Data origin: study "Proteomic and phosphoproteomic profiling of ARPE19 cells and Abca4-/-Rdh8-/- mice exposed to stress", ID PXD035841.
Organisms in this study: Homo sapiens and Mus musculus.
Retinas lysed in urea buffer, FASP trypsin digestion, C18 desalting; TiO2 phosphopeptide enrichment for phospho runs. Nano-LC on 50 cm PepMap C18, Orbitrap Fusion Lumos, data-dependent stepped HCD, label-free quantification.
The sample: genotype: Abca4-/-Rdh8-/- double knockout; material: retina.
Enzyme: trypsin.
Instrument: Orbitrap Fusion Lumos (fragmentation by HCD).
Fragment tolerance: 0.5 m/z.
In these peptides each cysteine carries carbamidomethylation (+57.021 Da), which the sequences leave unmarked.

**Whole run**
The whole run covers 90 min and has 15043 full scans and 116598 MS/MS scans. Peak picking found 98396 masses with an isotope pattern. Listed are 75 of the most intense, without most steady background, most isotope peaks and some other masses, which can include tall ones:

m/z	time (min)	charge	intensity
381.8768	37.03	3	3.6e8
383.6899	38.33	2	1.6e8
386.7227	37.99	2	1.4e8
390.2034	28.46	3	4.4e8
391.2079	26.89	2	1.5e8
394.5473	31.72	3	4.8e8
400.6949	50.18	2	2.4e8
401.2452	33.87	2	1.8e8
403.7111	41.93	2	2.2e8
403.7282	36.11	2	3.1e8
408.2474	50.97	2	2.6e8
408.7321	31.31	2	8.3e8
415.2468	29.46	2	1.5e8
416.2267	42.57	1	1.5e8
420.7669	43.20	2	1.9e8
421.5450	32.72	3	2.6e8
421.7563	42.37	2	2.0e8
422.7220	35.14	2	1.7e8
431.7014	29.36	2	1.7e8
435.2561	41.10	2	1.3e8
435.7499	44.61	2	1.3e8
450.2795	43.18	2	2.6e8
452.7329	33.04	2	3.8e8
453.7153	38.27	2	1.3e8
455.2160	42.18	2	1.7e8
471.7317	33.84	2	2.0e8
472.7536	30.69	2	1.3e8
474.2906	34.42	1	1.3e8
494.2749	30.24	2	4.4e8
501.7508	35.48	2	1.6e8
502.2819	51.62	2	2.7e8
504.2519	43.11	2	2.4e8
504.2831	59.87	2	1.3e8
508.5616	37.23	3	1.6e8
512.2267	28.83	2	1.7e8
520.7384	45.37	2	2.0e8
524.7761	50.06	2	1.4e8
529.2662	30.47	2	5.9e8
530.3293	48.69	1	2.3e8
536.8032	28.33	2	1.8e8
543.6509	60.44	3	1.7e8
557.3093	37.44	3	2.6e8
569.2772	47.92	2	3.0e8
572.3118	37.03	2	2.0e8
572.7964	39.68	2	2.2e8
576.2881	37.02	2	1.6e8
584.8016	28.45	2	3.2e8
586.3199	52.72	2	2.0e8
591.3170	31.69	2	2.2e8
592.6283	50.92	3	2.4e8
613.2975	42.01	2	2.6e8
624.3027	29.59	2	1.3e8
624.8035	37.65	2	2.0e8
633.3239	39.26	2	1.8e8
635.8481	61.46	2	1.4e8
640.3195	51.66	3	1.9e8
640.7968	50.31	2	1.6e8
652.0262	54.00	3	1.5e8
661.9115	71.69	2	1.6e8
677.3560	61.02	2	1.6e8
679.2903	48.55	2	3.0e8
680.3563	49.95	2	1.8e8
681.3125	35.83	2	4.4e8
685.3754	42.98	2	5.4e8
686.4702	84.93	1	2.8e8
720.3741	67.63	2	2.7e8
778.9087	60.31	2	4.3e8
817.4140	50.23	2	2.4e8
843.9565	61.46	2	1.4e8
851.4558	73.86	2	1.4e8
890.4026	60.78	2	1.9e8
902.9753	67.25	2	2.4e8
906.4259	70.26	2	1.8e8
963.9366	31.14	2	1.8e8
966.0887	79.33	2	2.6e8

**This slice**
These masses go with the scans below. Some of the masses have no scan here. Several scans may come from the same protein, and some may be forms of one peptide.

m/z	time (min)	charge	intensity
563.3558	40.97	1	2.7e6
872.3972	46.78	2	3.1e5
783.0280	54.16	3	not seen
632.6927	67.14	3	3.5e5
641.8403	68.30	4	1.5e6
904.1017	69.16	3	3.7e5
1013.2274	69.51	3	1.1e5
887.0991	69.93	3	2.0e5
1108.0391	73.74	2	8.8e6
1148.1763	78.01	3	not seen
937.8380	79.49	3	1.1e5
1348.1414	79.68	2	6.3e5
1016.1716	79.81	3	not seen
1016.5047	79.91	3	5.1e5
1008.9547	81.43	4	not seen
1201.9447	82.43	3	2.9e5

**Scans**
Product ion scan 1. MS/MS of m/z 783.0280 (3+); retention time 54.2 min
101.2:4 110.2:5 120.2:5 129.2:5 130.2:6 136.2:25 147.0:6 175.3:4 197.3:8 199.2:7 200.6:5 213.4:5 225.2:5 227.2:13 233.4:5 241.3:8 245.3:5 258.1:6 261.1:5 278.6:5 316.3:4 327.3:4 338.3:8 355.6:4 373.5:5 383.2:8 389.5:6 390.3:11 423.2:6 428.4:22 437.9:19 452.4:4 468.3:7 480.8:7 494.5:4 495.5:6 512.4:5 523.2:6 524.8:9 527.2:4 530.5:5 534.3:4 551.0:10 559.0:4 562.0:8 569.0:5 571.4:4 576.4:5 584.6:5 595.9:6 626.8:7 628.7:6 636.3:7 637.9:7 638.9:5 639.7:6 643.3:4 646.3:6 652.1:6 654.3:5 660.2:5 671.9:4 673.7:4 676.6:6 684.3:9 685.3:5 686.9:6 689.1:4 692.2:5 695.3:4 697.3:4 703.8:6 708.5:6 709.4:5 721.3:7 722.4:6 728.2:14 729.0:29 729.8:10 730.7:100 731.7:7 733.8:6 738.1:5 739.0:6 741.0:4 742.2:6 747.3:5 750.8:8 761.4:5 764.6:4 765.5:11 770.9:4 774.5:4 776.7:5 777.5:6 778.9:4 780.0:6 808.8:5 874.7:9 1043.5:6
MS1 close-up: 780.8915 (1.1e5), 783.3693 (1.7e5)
Rank 1: YPEWLQSHQDSTPPEQFEK via the M+1 peak, highly likely
From: Peroxisomal biogenesis factor 19 (Pex19, Q8VCI5)
Assignments: {"y3": 423.2, "y6": 777.5, "y7": 874.7, "y7 2+": 437.9, "y13 2+": 765.5, "b2": 261.1, "b3": 390.3, "b12-H2O 2+": 728.2, "imm H": 110.2, "imm F": 120.2, "imm Y": 136.2}

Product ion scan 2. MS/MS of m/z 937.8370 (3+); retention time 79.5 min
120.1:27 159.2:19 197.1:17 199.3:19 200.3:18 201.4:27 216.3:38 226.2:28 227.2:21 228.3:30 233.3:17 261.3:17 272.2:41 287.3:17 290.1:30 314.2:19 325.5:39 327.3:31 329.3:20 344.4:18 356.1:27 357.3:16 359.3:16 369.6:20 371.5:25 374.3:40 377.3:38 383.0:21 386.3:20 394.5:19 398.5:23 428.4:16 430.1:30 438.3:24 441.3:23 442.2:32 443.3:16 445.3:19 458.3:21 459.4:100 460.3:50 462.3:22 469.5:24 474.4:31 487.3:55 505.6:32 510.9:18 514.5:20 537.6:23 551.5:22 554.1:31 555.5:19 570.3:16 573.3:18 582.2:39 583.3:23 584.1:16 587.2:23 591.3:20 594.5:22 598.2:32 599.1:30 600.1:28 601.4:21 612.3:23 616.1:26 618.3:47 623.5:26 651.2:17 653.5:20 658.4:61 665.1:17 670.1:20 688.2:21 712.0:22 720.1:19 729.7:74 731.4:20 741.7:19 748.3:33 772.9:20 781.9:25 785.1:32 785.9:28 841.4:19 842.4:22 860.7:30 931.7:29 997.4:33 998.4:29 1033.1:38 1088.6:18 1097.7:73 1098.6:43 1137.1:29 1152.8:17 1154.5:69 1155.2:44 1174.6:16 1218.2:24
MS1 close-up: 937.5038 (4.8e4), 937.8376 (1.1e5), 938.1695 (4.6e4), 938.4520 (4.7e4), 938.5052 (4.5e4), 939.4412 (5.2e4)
Rank 1: MSASQLEALCPQVIN[Deamidated]AALALAAKPQSK, less likely / MSASQLEALCPQVINAALALAAKPQSK via the M+1 peak, less likely / MSASQLEALCPQ[Deamidated]VINAALALAAKPQSK, less likely
From: Catenin alpha-1 (Ctnna1, P26231), if the peptide is right
Assignments (top candidate): {"y4": 459.4, "y6": 658.4, "y7": 729.7, "y15 2+": 748.3, "y22 2+": 1154.5, "y23 2+": 1218.2, "b3": 290.1, "b4": 377.3, "b6": 618.3, "y4-H2O": 441.3, "b3-H2O": 272.2, "b4-H2O": 359.3, "b5-H2O": 487.3, "b6-NH3": 601.4, "y20 2+ or b20-H2O 2+": 1033.1, "y11 or y21 2+": 1097.7}

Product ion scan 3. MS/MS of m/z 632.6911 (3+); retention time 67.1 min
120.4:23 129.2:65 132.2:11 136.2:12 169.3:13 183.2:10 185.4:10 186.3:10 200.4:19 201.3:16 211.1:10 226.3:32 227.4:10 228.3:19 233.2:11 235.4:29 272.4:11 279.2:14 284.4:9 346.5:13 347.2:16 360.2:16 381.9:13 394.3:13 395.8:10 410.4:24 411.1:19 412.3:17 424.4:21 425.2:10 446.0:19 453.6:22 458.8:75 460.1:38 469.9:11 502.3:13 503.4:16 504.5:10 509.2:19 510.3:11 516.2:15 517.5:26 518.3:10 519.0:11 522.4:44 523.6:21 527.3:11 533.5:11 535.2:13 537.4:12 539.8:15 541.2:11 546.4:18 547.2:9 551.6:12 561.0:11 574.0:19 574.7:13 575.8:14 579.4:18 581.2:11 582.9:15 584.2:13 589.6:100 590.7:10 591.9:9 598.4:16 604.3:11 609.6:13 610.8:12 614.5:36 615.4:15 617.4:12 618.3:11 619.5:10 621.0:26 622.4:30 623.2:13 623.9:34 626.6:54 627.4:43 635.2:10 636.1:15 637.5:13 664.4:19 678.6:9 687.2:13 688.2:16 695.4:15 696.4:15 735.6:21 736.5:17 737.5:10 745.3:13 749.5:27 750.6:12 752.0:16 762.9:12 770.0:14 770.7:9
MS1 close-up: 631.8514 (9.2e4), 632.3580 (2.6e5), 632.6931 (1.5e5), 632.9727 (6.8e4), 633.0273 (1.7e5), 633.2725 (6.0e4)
Rank 1: KPPAKDPLADLNIKDFL via the M+1 peak, about even / KPPAKDPLADLN[Deamidated]IKDFL, less likely
Deamidation and a 13C precursor both add about 1 Da.
From: Clathrin coat assembly protein AP180 (Snap91, Q61548)
Assignments (top candidate): {"y1": 132.2, "y2": 279.2, "y6": 749.5, "b2": 226.3, "b6": 637.5, "b8 2+": 424.4, "b10 2+": 517.5, "b11 2+": 574.0, "b13 3+": 458.8, "y3 or b4": 394.3, "y4 or b5": 522.4, "p-H2O 3+": 626.6, "y6 iso1": 750.6}

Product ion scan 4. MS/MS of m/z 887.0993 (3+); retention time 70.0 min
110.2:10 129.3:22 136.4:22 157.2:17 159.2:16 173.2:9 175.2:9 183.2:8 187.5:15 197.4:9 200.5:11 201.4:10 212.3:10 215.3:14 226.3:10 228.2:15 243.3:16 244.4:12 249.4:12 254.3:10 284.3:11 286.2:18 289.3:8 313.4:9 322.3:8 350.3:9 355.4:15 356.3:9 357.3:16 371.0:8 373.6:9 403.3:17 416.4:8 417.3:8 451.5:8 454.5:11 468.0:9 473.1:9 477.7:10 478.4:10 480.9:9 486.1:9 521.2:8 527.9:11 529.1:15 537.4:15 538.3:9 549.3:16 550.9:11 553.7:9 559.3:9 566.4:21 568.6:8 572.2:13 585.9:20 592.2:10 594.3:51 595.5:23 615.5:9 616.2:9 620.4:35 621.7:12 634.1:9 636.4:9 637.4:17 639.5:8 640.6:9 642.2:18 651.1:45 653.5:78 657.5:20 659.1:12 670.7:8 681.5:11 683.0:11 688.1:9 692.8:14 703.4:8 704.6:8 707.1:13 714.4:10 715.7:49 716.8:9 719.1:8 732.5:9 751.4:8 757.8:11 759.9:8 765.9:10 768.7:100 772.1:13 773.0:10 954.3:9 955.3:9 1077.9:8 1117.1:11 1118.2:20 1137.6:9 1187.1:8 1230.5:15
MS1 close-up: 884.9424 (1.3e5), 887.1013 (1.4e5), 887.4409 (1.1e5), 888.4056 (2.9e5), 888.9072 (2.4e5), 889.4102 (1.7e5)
Rank 1: GIIQHAPNLENIELYWN[Deamidated]SYNNR, almost certain
From: Protein NDRG2 (Ndrg2, Q9QYG0)
Assignments: {"y1": 175.2, "y2": 289.3, "y3": 403.3, "y4": 566.4, "y5": 653.5, "y6": 768.7, "y7": 954.3, "y9": 1230.5, "b3": 284.3, "b6": 620.4, "b8 2+": 416.4, "b9 2+": 473.1, "b10 2+": 537.4, "b11 2+": 594.3, "b12 2+": 651.1, "b13 2+": 715.7, "b14 2+": 772.1, "b5 or y4-NH3": 549.3, "imm H": 110.2, "imm W": 159.2}

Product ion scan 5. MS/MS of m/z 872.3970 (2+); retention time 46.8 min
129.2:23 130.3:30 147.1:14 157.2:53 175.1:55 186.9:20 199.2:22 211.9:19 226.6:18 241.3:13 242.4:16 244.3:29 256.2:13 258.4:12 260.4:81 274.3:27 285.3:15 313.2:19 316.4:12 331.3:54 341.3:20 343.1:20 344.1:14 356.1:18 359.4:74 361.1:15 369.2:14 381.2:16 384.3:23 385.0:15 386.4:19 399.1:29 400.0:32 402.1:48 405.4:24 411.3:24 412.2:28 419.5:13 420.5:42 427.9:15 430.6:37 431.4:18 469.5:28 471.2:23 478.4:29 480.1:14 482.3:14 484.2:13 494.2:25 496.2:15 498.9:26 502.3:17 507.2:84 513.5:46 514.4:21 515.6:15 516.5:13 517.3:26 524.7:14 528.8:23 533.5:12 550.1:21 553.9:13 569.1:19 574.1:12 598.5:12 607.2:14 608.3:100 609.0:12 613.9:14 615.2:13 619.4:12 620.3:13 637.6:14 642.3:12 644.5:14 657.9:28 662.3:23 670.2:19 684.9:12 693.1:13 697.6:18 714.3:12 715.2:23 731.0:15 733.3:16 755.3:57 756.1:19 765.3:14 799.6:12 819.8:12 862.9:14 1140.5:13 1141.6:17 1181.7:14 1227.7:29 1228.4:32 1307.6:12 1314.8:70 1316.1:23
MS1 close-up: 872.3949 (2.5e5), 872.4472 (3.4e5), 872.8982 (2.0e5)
Rank 1: VGSDASSQQEFTSCLK, almost certain
From: Peroxisomal biogenesis factor 19 (Pex19, Q8VCI5)
Assignments: {"y1": 147.1, "y2": 260.4, "y3": 420.5, "y5": 608.3, "y6": 755.3, "y9": 1140.5, "y10": 1227.7, "y11": 1314.8, "b2": 157.2, "b3": 244.3, "b4": 359.4, "b5": 430.6, "b6": 517.3, "y1-NH3": 130.3, "y2-H2O": 242.4, "b4-H2O": 341.3, "b5-H2O": 412.2, "b13-NH3": 1307.6, "a4": 331.3, "a2 or y1-H2O": 129.2, "y4 or y8 2+": 507.2, "y6 iso1": 756.1}

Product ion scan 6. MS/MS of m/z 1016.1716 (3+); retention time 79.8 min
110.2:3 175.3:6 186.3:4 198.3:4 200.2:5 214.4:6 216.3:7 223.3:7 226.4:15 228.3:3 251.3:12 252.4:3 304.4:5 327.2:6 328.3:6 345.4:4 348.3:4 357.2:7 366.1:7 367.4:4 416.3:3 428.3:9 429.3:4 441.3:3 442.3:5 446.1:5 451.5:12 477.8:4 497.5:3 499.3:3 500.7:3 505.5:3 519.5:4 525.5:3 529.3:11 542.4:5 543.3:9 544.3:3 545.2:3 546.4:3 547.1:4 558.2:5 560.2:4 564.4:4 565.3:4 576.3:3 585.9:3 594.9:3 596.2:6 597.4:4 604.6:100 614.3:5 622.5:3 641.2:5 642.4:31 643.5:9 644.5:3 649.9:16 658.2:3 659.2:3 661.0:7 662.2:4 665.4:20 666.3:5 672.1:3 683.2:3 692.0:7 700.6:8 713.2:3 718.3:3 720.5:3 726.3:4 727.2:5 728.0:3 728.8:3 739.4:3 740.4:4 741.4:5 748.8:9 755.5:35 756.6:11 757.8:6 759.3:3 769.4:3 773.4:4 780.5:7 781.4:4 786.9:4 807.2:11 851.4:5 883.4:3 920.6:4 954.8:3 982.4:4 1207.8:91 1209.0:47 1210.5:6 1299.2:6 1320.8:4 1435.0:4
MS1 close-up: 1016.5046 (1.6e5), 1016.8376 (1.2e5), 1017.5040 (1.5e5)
Rank 1: HLDYLIQATNETNVNIPQMADTLFER, almost certain
From: Clathrin coat assembly protein AP180 (Snap91, Q61548)
Assignments: {"y1": 175.3, "y2": 304.4, "y3": 451.5, "y3 2+": 226.4, "y4": 564.4, "y5": 665.4, "y6": 780.5, "y7": 851.4, "y10": 1207.8, "y10 2+": 604.6, "y11": 1320.8, "b2": 251.3, "b3": 366.1, "b4": 529.3, "b5": 642.4, "b6": 755.5, "b11 2+": 649.9, "b14 2+": 807.2, "b16 2+": 920.6, "a2": 223.3, "b13-H2O 2+ or b13-NH3 2+": 748.8, "b5 iso1": 643.5, "y5 iso1": 666.3, "b6 iso1": 756.6, "y6 iso1": 781.4}

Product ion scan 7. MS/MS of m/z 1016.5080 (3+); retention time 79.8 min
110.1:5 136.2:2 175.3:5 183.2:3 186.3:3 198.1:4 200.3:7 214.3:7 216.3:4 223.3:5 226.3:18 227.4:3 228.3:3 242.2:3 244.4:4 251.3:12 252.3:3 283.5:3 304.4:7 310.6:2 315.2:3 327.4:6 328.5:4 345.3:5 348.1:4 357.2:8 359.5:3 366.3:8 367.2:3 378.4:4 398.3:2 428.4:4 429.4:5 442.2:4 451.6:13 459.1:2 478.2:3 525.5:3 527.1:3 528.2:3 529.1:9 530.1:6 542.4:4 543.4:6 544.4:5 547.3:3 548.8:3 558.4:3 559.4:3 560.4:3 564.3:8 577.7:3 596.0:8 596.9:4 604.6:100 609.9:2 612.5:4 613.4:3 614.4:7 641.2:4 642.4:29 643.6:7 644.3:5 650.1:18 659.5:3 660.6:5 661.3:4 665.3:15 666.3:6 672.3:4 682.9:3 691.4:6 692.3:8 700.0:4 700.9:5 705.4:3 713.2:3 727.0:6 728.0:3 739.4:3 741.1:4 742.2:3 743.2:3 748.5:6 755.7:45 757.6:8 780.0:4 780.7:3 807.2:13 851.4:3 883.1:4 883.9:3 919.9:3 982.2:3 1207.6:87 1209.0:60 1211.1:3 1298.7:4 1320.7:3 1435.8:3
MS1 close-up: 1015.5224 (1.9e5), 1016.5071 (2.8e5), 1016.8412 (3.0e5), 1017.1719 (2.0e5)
Rank 1: HLDYLIQATNETNVNIPQMADTLFER via the M+1 peak, highly likely
From: Clathrin coat assembly protein AP180 (Snap91, Q61548)
Assignments: {"y1": 175.3, "y3": 451.6, "y3 2+": 226.3, "y4": 564.3, "y5": 665.3, "y7": 851.4, "y10": 1207.6, "y10 2+": 604.6, "y11": 1320.7, "b2": 251.3, "b3": 366.3, "b4": 529.1, "b5": 642.4, "b6": 755.7, "b11 2+": 650.1, "b13 2+": 757.6, "b14 2+": 807.2, "a2": 223.3, "imm Y": 136.2, "b3 iso1": 367.2, "y5 iso1": 666.3}

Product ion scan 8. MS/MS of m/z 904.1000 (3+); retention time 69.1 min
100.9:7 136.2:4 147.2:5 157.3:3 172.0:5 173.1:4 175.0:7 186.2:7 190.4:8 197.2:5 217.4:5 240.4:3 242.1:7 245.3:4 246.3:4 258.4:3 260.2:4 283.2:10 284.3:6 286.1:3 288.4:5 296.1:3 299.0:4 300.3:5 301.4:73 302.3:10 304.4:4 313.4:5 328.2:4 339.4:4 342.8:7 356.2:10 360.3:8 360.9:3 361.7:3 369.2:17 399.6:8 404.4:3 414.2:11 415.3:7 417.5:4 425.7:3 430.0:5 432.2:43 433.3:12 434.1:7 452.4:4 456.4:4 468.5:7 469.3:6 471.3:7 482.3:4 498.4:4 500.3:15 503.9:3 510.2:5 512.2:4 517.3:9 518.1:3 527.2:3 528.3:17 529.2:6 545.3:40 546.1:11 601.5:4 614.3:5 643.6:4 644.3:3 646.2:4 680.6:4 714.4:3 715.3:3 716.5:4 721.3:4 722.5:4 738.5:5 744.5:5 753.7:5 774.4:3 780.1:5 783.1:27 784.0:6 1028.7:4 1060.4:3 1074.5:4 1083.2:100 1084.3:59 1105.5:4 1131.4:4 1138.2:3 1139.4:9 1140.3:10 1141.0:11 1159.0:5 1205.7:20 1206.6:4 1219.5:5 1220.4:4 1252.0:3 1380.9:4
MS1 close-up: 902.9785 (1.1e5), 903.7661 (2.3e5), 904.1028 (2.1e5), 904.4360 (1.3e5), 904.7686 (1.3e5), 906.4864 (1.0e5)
Rank 1: DGQMLPGEDEPLHALVTANTMENVK via the M+1 peak, highly likely
From: Splicing factor 1 (Sf1, Q64213)
Assignments: {"y1": 147.2, "y3": 360.3, "y6": 721.3, "y13 2+": 714.4, "y20 2+": 1083.2, "y21 2+": 1139.4, "b3": 301.4, "b4": 432.2, "b5": 545.3, "b3-H2O": 283.2, "b4-H2O": 414.2, "b5-H2O": 527.2, "b5-NH3": 528.3, "a5": 517.3, "b4 iso1": 433.3, "b5-NH3 iso1": 529.2}

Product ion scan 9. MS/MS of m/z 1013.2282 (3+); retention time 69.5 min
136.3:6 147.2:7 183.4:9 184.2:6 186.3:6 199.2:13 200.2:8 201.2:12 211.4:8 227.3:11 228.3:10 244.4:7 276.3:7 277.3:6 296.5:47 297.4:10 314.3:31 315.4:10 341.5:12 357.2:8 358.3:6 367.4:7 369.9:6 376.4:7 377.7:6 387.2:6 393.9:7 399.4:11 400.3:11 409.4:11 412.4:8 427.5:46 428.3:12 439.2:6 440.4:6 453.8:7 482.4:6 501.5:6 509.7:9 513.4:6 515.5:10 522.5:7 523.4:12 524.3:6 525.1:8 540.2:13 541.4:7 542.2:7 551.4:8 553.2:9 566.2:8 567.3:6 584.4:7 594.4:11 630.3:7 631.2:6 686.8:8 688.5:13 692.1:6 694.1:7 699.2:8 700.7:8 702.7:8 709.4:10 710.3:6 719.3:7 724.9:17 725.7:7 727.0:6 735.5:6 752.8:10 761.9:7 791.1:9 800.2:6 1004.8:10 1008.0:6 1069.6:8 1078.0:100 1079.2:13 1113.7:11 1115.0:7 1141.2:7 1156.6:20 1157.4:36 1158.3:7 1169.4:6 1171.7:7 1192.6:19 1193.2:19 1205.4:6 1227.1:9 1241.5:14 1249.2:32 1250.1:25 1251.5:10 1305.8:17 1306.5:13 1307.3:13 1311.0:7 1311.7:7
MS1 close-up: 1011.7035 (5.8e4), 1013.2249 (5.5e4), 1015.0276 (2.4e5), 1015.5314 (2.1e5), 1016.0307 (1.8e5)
Rank 1: ISIIINASAPPYTVQNELKPEQIEQLK via the M+1 peak, more likely than not / ISIIINASAPPYTVQNELKPEQ[Deamidated]IEQLK, less likely
Deamidation and a 13C precursor both add about 1 Da.
From: Nuclear RNA export factor 1 (Nxf1, Q99JX7), if the peptide is right
Assignments (top candidate): {"y1": 147.2, "y5": 630.3, "y18 2+": 1078.0, "y20 2+": 1156.6, "y21 2+": 1192.6, "y22 2+": 1249.2, "y23 2+": 1305.8, "b2": 201.2, "b3": 314.3, "b4": 427.5, "b4-H2O": 409.4, "b5-H2O": 522.5, "a4": 399.4, "imm Y": 136.3, "b4 iso1": 428.3}

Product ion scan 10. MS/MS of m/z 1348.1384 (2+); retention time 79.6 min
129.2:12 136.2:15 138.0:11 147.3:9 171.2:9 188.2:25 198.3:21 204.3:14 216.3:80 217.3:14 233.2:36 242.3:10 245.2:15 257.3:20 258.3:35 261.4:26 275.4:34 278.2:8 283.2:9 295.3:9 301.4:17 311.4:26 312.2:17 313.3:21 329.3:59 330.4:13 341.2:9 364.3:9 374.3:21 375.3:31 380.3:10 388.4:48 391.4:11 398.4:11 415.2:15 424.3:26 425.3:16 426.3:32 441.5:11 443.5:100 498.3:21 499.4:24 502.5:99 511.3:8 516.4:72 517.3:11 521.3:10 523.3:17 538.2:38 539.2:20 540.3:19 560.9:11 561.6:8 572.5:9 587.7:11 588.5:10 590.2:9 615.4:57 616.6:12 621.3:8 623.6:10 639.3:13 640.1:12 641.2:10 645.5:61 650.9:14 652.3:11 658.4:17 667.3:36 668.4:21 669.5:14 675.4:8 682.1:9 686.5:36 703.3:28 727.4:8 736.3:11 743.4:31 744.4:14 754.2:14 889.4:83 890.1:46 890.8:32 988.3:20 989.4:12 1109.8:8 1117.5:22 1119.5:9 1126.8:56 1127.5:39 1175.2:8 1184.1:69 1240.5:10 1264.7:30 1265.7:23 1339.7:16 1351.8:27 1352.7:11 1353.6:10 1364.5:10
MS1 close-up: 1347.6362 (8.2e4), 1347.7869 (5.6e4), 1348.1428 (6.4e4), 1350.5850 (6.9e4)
Rank 1: NTLNPYYN[Deamidated]ESFSFEVPFEQIQK, about even / NTLNPYYNESFSFEVPFEQIQK via the M+1 peak, less likely
Deamidation and a 13C precursor both add about 1 Da.
From: Synaptotagmin-1 (Syt1, P46096)
Assignments (top candidate): {"y1": 147.3, "y2": 275.4, "y3": 388.4, "y4": 516.4, "y5": 645.5, "y7": 889.4, "y9": 1117.5, "y10": 1264.7, "y11": 1351.8, "y19 2+": 1184.1, "b2": 216.3, "b3": 329.3, "b4": 443.5, "y1-H2O": 129.2, "y2-H2O": 257.3, "b2-H2O": 198.3, "b3-H2O": 311.4, "b4-NH3": 426.3, "b5-NH3": 523.3, "b6-NH3": 686.5, "a2": 188.2, "a3": 301.4, "imm Y": 136.2, "y4 iso1": 517.3, "y10 iso1": 1265.7, "y11 iso1": 1352.7}

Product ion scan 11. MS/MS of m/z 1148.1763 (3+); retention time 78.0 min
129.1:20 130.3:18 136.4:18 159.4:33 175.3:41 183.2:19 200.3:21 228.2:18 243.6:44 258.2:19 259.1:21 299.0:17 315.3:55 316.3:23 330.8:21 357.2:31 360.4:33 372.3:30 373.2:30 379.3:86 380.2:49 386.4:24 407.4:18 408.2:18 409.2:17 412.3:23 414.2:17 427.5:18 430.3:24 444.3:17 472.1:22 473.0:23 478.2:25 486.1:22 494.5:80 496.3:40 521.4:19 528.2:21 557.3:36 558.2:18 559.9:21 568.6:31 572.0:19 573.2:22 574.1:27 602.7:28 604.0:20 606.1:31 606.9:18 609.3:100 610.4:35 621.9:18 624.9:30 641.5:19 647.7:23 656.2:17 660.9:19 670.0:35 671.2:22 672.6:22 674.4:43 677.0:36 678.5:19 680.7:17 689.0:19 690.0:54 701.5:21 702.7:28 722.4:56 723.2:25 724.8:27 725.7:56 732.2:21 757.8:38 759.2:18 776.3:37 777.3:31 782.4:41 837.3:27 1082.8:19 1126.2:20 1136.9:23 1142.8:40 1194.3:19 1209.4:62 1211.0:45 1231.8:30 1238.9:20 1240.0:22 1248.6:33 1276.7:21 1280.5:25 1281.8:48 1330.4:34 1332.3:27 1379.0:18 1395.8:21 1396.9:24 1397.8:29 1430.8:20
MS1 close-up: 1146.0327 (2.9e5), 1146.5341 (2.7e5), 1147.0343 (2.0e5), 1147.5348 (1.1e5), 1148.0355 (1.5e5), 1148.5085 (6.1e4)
Rank 1: KADYQAVDDEIEANIEEIDANEEDIDDGFR via the M+1 peak, more likely than not / KADYQAVDDEIEAN[Deamidated]IEEIDANEEDIDDGFR, less likely
From: Calpain-2 catalytic subunit (Capn2, O08529)
Assignments (top candidate): {"y1": 175.3, "y3": 379.3, "y4": 494.5, "y5": 609.3, "y6": 722.4, "y7": 837.3, "y10": 1209.4, "y11": 1280.5, "b2": 200.3, "b3": 315.3, "b4": 478.2, "b7": 776.3, "b10 2+": 568.6, "b11": 1248.6, "b11 2+": 624.9, "b22 2+": 1238.9, "b2-NH3": 183.2, "y5 iso1": 610.4, "y6 iso1": 723.2}

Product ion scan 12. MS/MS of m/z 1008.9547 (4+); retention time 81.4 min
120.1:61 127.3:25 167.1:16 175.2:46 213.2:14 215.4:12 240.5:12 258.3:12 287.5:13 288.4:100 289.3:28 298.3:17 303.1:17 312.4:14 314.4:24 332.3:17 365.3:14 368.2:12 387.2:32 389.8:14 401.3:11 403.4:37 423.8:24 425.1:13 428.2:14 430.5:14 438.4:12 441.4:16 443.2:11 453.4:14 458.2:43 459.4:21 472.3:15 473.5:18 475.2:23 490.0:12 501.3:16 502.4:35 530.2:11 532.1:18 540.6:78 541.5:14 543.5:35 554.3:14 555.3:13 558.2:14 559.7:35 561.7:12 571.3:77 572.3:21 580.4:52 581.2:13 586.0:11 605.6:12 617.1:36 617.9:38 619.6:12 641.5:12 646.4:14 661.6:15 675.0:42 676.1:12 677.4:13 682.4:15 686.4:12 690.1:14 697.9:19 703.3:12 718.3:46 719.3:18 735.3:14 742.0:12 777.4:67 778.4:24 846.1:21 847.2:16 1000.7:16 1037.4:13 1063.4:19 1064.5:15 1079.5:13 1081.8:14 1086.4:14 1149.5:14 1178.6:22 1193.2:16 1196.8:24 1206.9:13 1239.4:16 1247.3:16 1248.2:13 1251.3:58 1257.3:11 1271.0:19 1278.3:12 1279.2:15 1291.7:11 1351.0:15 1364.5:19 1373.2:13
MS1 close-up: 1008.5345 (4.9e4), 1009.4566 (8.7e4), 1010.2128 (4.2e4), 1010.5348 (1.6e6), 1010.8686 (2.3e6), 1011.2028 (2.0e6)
Rank 1: CPEALFQPSFLGMESCGIHETTFNSIMK[Carbamyl]CDVDIR, highly likely
From: Actin, cytoplasmic 2 (Actg1, P63260) (or a close relative)
Assignments: {"y1": 175.2, "y2": 288.4, "y3": 403.4, "y4": 502.4, "y6": 777.4, "y8": 1079.5, "y21 2+": 1278.3, "b3": 387.2, "b4": 458.2, "b5": 571.3, "b6": 718.3, "b21 2+": 1196.8, "b22 2+": 1247.3, "imm F": 120.1, "b5 iso1": 572.3, "b6 iso1": 719.3, "y6 iso1": 778.4}

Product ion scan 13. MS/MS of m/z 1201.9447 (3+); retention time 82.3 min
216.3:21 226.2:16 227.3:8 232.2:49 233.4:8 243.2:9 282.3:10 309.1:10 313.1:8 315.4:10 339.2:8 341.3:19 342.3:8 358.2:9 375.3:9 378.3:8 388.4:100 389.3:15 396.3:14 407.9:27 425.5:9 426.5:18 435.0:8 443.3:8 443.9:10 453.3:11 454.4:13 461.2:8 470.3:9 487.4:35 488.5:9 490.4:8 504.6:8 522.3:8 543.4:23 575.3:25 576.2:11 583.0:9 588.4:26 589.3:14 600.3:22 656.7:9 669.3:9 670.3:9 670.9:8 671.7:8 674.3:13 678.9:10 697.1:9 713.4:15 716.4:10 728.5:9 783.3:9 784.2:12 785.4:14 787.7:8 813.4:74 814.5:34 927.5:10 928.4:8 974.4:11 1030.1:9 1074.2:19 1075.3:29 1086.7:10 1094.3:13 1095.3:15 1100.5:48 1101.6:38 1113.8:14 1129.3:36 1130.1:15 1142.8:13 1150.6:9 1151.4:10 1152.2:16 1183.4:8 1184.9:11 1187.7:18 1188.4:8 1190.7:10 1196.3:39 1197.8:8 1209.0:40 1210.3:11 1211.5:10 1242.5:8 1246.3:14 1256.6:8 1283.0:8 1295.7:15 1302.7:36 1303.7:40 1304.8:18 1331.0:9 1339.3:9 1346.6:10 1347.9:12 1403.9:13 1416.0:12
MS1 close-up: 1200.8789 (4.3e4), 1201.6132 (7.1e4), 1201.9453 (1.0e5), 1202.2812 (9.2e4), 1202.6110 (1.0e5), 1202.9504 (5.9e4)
Rank 1: LNSKPQDLTDAYGPPSNFLEIDIFNPQTVGVGR via the M+1 peak, more likely than not / LNSKPQ[Deamidated]DLTDAYGPPSNFLEIDIFNPQTVGVGR, less likely
Deamidation and a 13C precursor both add about 1 Da.
From: Sorting nexin-12 (Snx12, O70493)
Assignments (top candidate): {"y2": 232.2, "y4": 388.4, "y5": 487.4, "y6": 588.4, "y7": 716.4, "y8": 813.4, "y9": 927.5, "y11": 1187.7, "y12": 1302.7, "y20 2+": 1100.5, "y21 2+": 1129.3, "y23 2+": 1246.3, "y24 2+": 1303.7, "b4": 443.3, "b7": 783.3, "b11": 1183.4, "b12": 1346.6, "b13": 1403.9, "b19 2+": 1030.1, "b21 2+": 1151.4, "b22 2+": 1209.0, "y5-NH3": 470.3, "b5-H2O": 522.3, "y4 iso1": 389.3, "y5 iso1": 488.5, "y8 iso1": 814.5}

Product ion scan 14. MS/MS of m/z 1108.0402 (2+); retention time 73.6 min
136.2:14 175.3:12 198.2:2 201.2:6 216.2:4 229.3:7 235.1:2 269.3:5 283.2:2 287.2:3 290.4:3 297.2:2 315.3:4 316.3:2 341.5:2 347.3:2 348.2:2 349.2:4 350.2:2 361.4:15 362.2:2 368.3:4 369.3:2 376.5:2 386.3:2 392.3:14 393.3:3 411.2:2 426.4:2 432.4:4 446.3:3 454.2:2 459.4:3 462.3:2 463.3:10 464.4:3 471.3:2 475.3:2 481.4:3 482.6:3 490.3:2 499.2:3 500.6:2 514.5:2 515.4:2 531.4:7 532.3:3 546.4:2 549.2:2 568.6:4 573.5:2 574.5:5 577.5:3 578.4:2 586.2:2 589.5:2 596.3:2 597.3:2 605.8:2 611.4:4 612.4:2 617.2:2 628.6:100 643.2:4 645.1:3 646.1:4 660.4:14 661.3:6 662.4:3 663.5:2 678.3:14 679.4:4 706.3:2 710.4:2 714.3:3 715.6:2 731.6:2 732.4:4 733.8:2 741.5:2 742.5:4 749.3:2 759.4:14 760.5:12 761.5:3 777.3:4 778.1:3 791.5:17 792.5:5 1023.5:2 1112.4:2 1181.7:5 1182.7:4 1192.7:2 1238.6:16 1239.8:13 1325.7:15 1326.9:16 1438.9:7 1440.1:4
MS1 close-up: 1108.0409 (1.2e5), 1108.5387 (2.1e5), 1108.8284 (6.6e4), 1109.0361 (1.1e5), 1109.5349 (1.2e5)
Rank 1: DLYANTVLSGGTTMYPGIADR, more likely than not / DLYANTVLSGGTTMYPGLADR, less likely
These differ only by I and L, which have the same mass.
From: Actin, cytoplasmic 2 (Actg1, P63260) (or a close relative)
Assignments (top candidate): {"y1": 175.3, "y2": 290.4, "y3": 361.4, "y5": 531.4, "y6": 628.6, "y7": 791.5, "y11": 1181.7, "y12": 1238.6, "y13": 1325.7, "y14": 1438.9, "b2": 229.3, "b3": 392.3, "b4": 463.3, "b5": 577.5, "b6": 678.3, "b12": 1192.7, "y5-NH3": 514.5, "b6-H2O": 660.4, "b7-H2O": 759.4, "a2": 201.2, "imm Y": 136.2, "y3 iso1": 362.2, "b3 iso1": 393.3, "b4 iso1": 464.4, "y5 iso1": 532.3, "b6 iso1": 679.4, "y7 iso1": 792.5, "y11 iso1": 1182.7, "y12 iso1": 1239.8, "y14 iso1": 1440.1}

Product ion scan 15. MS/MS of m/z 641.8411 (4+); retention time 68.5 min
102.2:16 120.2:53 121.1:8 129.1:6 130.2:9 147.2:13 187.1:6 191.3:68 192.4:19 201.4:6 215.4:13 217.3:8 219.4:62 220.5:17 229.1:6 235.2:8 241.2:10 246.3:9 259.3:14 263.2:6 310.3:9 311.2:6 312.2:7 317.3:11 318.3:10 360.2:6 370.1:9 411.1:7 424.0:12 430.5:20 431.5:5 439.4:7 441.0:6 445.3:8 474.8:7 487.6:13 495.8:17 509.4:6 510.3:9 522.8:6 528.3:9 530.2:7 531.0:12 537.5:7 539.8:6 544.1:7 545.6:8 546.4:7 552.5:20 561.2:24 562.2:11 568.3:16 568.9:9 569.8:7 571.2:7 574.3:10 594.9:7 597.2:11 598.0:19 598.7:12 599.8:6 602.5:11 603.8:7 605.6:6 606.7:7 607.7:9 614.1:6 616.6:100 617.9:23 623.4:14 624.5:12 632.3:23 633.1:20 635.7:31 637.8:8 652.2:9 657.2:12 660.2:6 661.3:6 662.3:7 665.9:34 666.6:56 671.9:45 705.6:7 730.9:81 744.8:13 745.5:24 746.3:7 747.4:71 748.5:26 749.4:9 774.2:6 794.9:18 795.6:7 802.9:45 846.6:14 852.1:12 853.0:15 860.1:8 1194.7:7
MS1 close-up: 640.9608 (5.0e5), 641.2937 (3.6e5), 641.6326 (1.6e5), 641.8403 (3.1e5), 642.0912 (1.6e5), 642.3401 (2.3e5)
Rank 1: RPIAQWHTLQVEEEVDAMLAVK via the M+1 peak, highly likely
From: Synaptotagmin-1 (Syt1, P46096)
Assignments: {"y1": 147.2, "y2": 246.3, "y3": 317.3, "y4": 430.5, "y5": 561.2, "y6": 632.3, "y7": 747.4, "y8": 846.6, "b4 2+": 219.4, "b7 2+": 445.3, "b8 2+": 495.8, "b10 2+": 616.6, "b11 2+": 665.9, "b13 2+": 794.9, "y2-NH3": 229.1, "y12 2+ or y17 3+": 666.6, "y13 2+ or b12 2+": 730.9, "y4 iso1": 431.5, "y5 iso1": 562.2, "y7 iso1": 748.5}

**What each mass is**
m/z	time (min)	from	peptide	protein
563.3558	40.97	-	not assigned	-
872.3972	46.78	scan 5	VGSDASSQQEFTSCLK	Pex19
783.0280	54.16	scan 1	YPEWLQSHQDSTPPEQFEK via the M+1 peak	Pex19
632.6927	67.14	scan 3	KPPAKDPLADLNIKDFL via the M+1 peak (uncertain)	Snap91
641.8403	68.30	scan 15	RPIAQWHTLQVEEEVDAMLAVK via the M+1 peak	Syt1
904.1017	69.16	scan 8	DGQMLPGEDEPLHALVTANTMENVK via the M+1 peak	Sf1
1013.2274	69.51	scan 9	ISIIINASAPPYTVQNELKPEQIEQLK via the M+1 peak (uncertain)	Nxf1, if the peptide is right
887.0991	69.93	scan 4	GIIQHAPNLENIELYWN[Deamidated]SYNNR	Ndrg2
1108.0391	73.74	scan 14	DLYANTVLSGGTTMYPGIADR (I or L uncertain)	Actg1 (or a close relative)
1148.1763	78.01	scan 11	KADYQAVDDEIEANIEEIDANEEDIDDGFR via the M+1 peak (modification uncertain)	Capn2
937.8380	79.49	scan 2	MSASQLEALCPQVIN[Deamidated]AALALAAKPQSK (only a guess)	Ctnna1, if the peptide is right
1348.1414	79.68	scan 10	NTLNPYYN[Deamidated]ESFSFEVPFEQIQK (uncertain)	Syt1
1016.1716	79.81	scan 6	HLDYLIQATNETNVNIPQMADTLFER	Snap91
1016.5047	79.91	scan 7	HLDYLIQATNETNVNIPQMADTLFER via the M+1 peak	Snap91
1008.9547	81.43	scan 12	CPEALFQPSFLGMESCGIHETTFNSIMK[Carbamyl]CDVDIR	Actg1 (or a close relative)
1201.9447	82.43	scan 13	LNSKPQDLTDAYGPPSNFLEIDIFNPQTVGVGR via the M+1 peak (uncertain)	Snx12

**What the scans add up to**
- Scans 1 and 5: 2 peptides of Peroxisomal biogenesis factor 19 (Pex19, Q8VCI5). These scans cover residues 115-130 and 199-217 of its 299 residues.
- Scans 3, 6 and 7: 2 peptides of Clathrin coat assembly protein AP180 (Snap91, Q61548). These scans cover residues 41-66 and 885-901 of its 901 residues.
- Scans 10 and 15: 2 peptides of Synaptotagmin-1 (Syt1, P46096). These scans cover residues 333-354 and 399-420 of its 421 residues.
- Scans 12 and 14: 2 peptides of Actin, cytoplasmic 2 (Actg1, P63260). These scans cover residues 257-290 and 292-312 of its 375 residues. Each could also come from a close relative.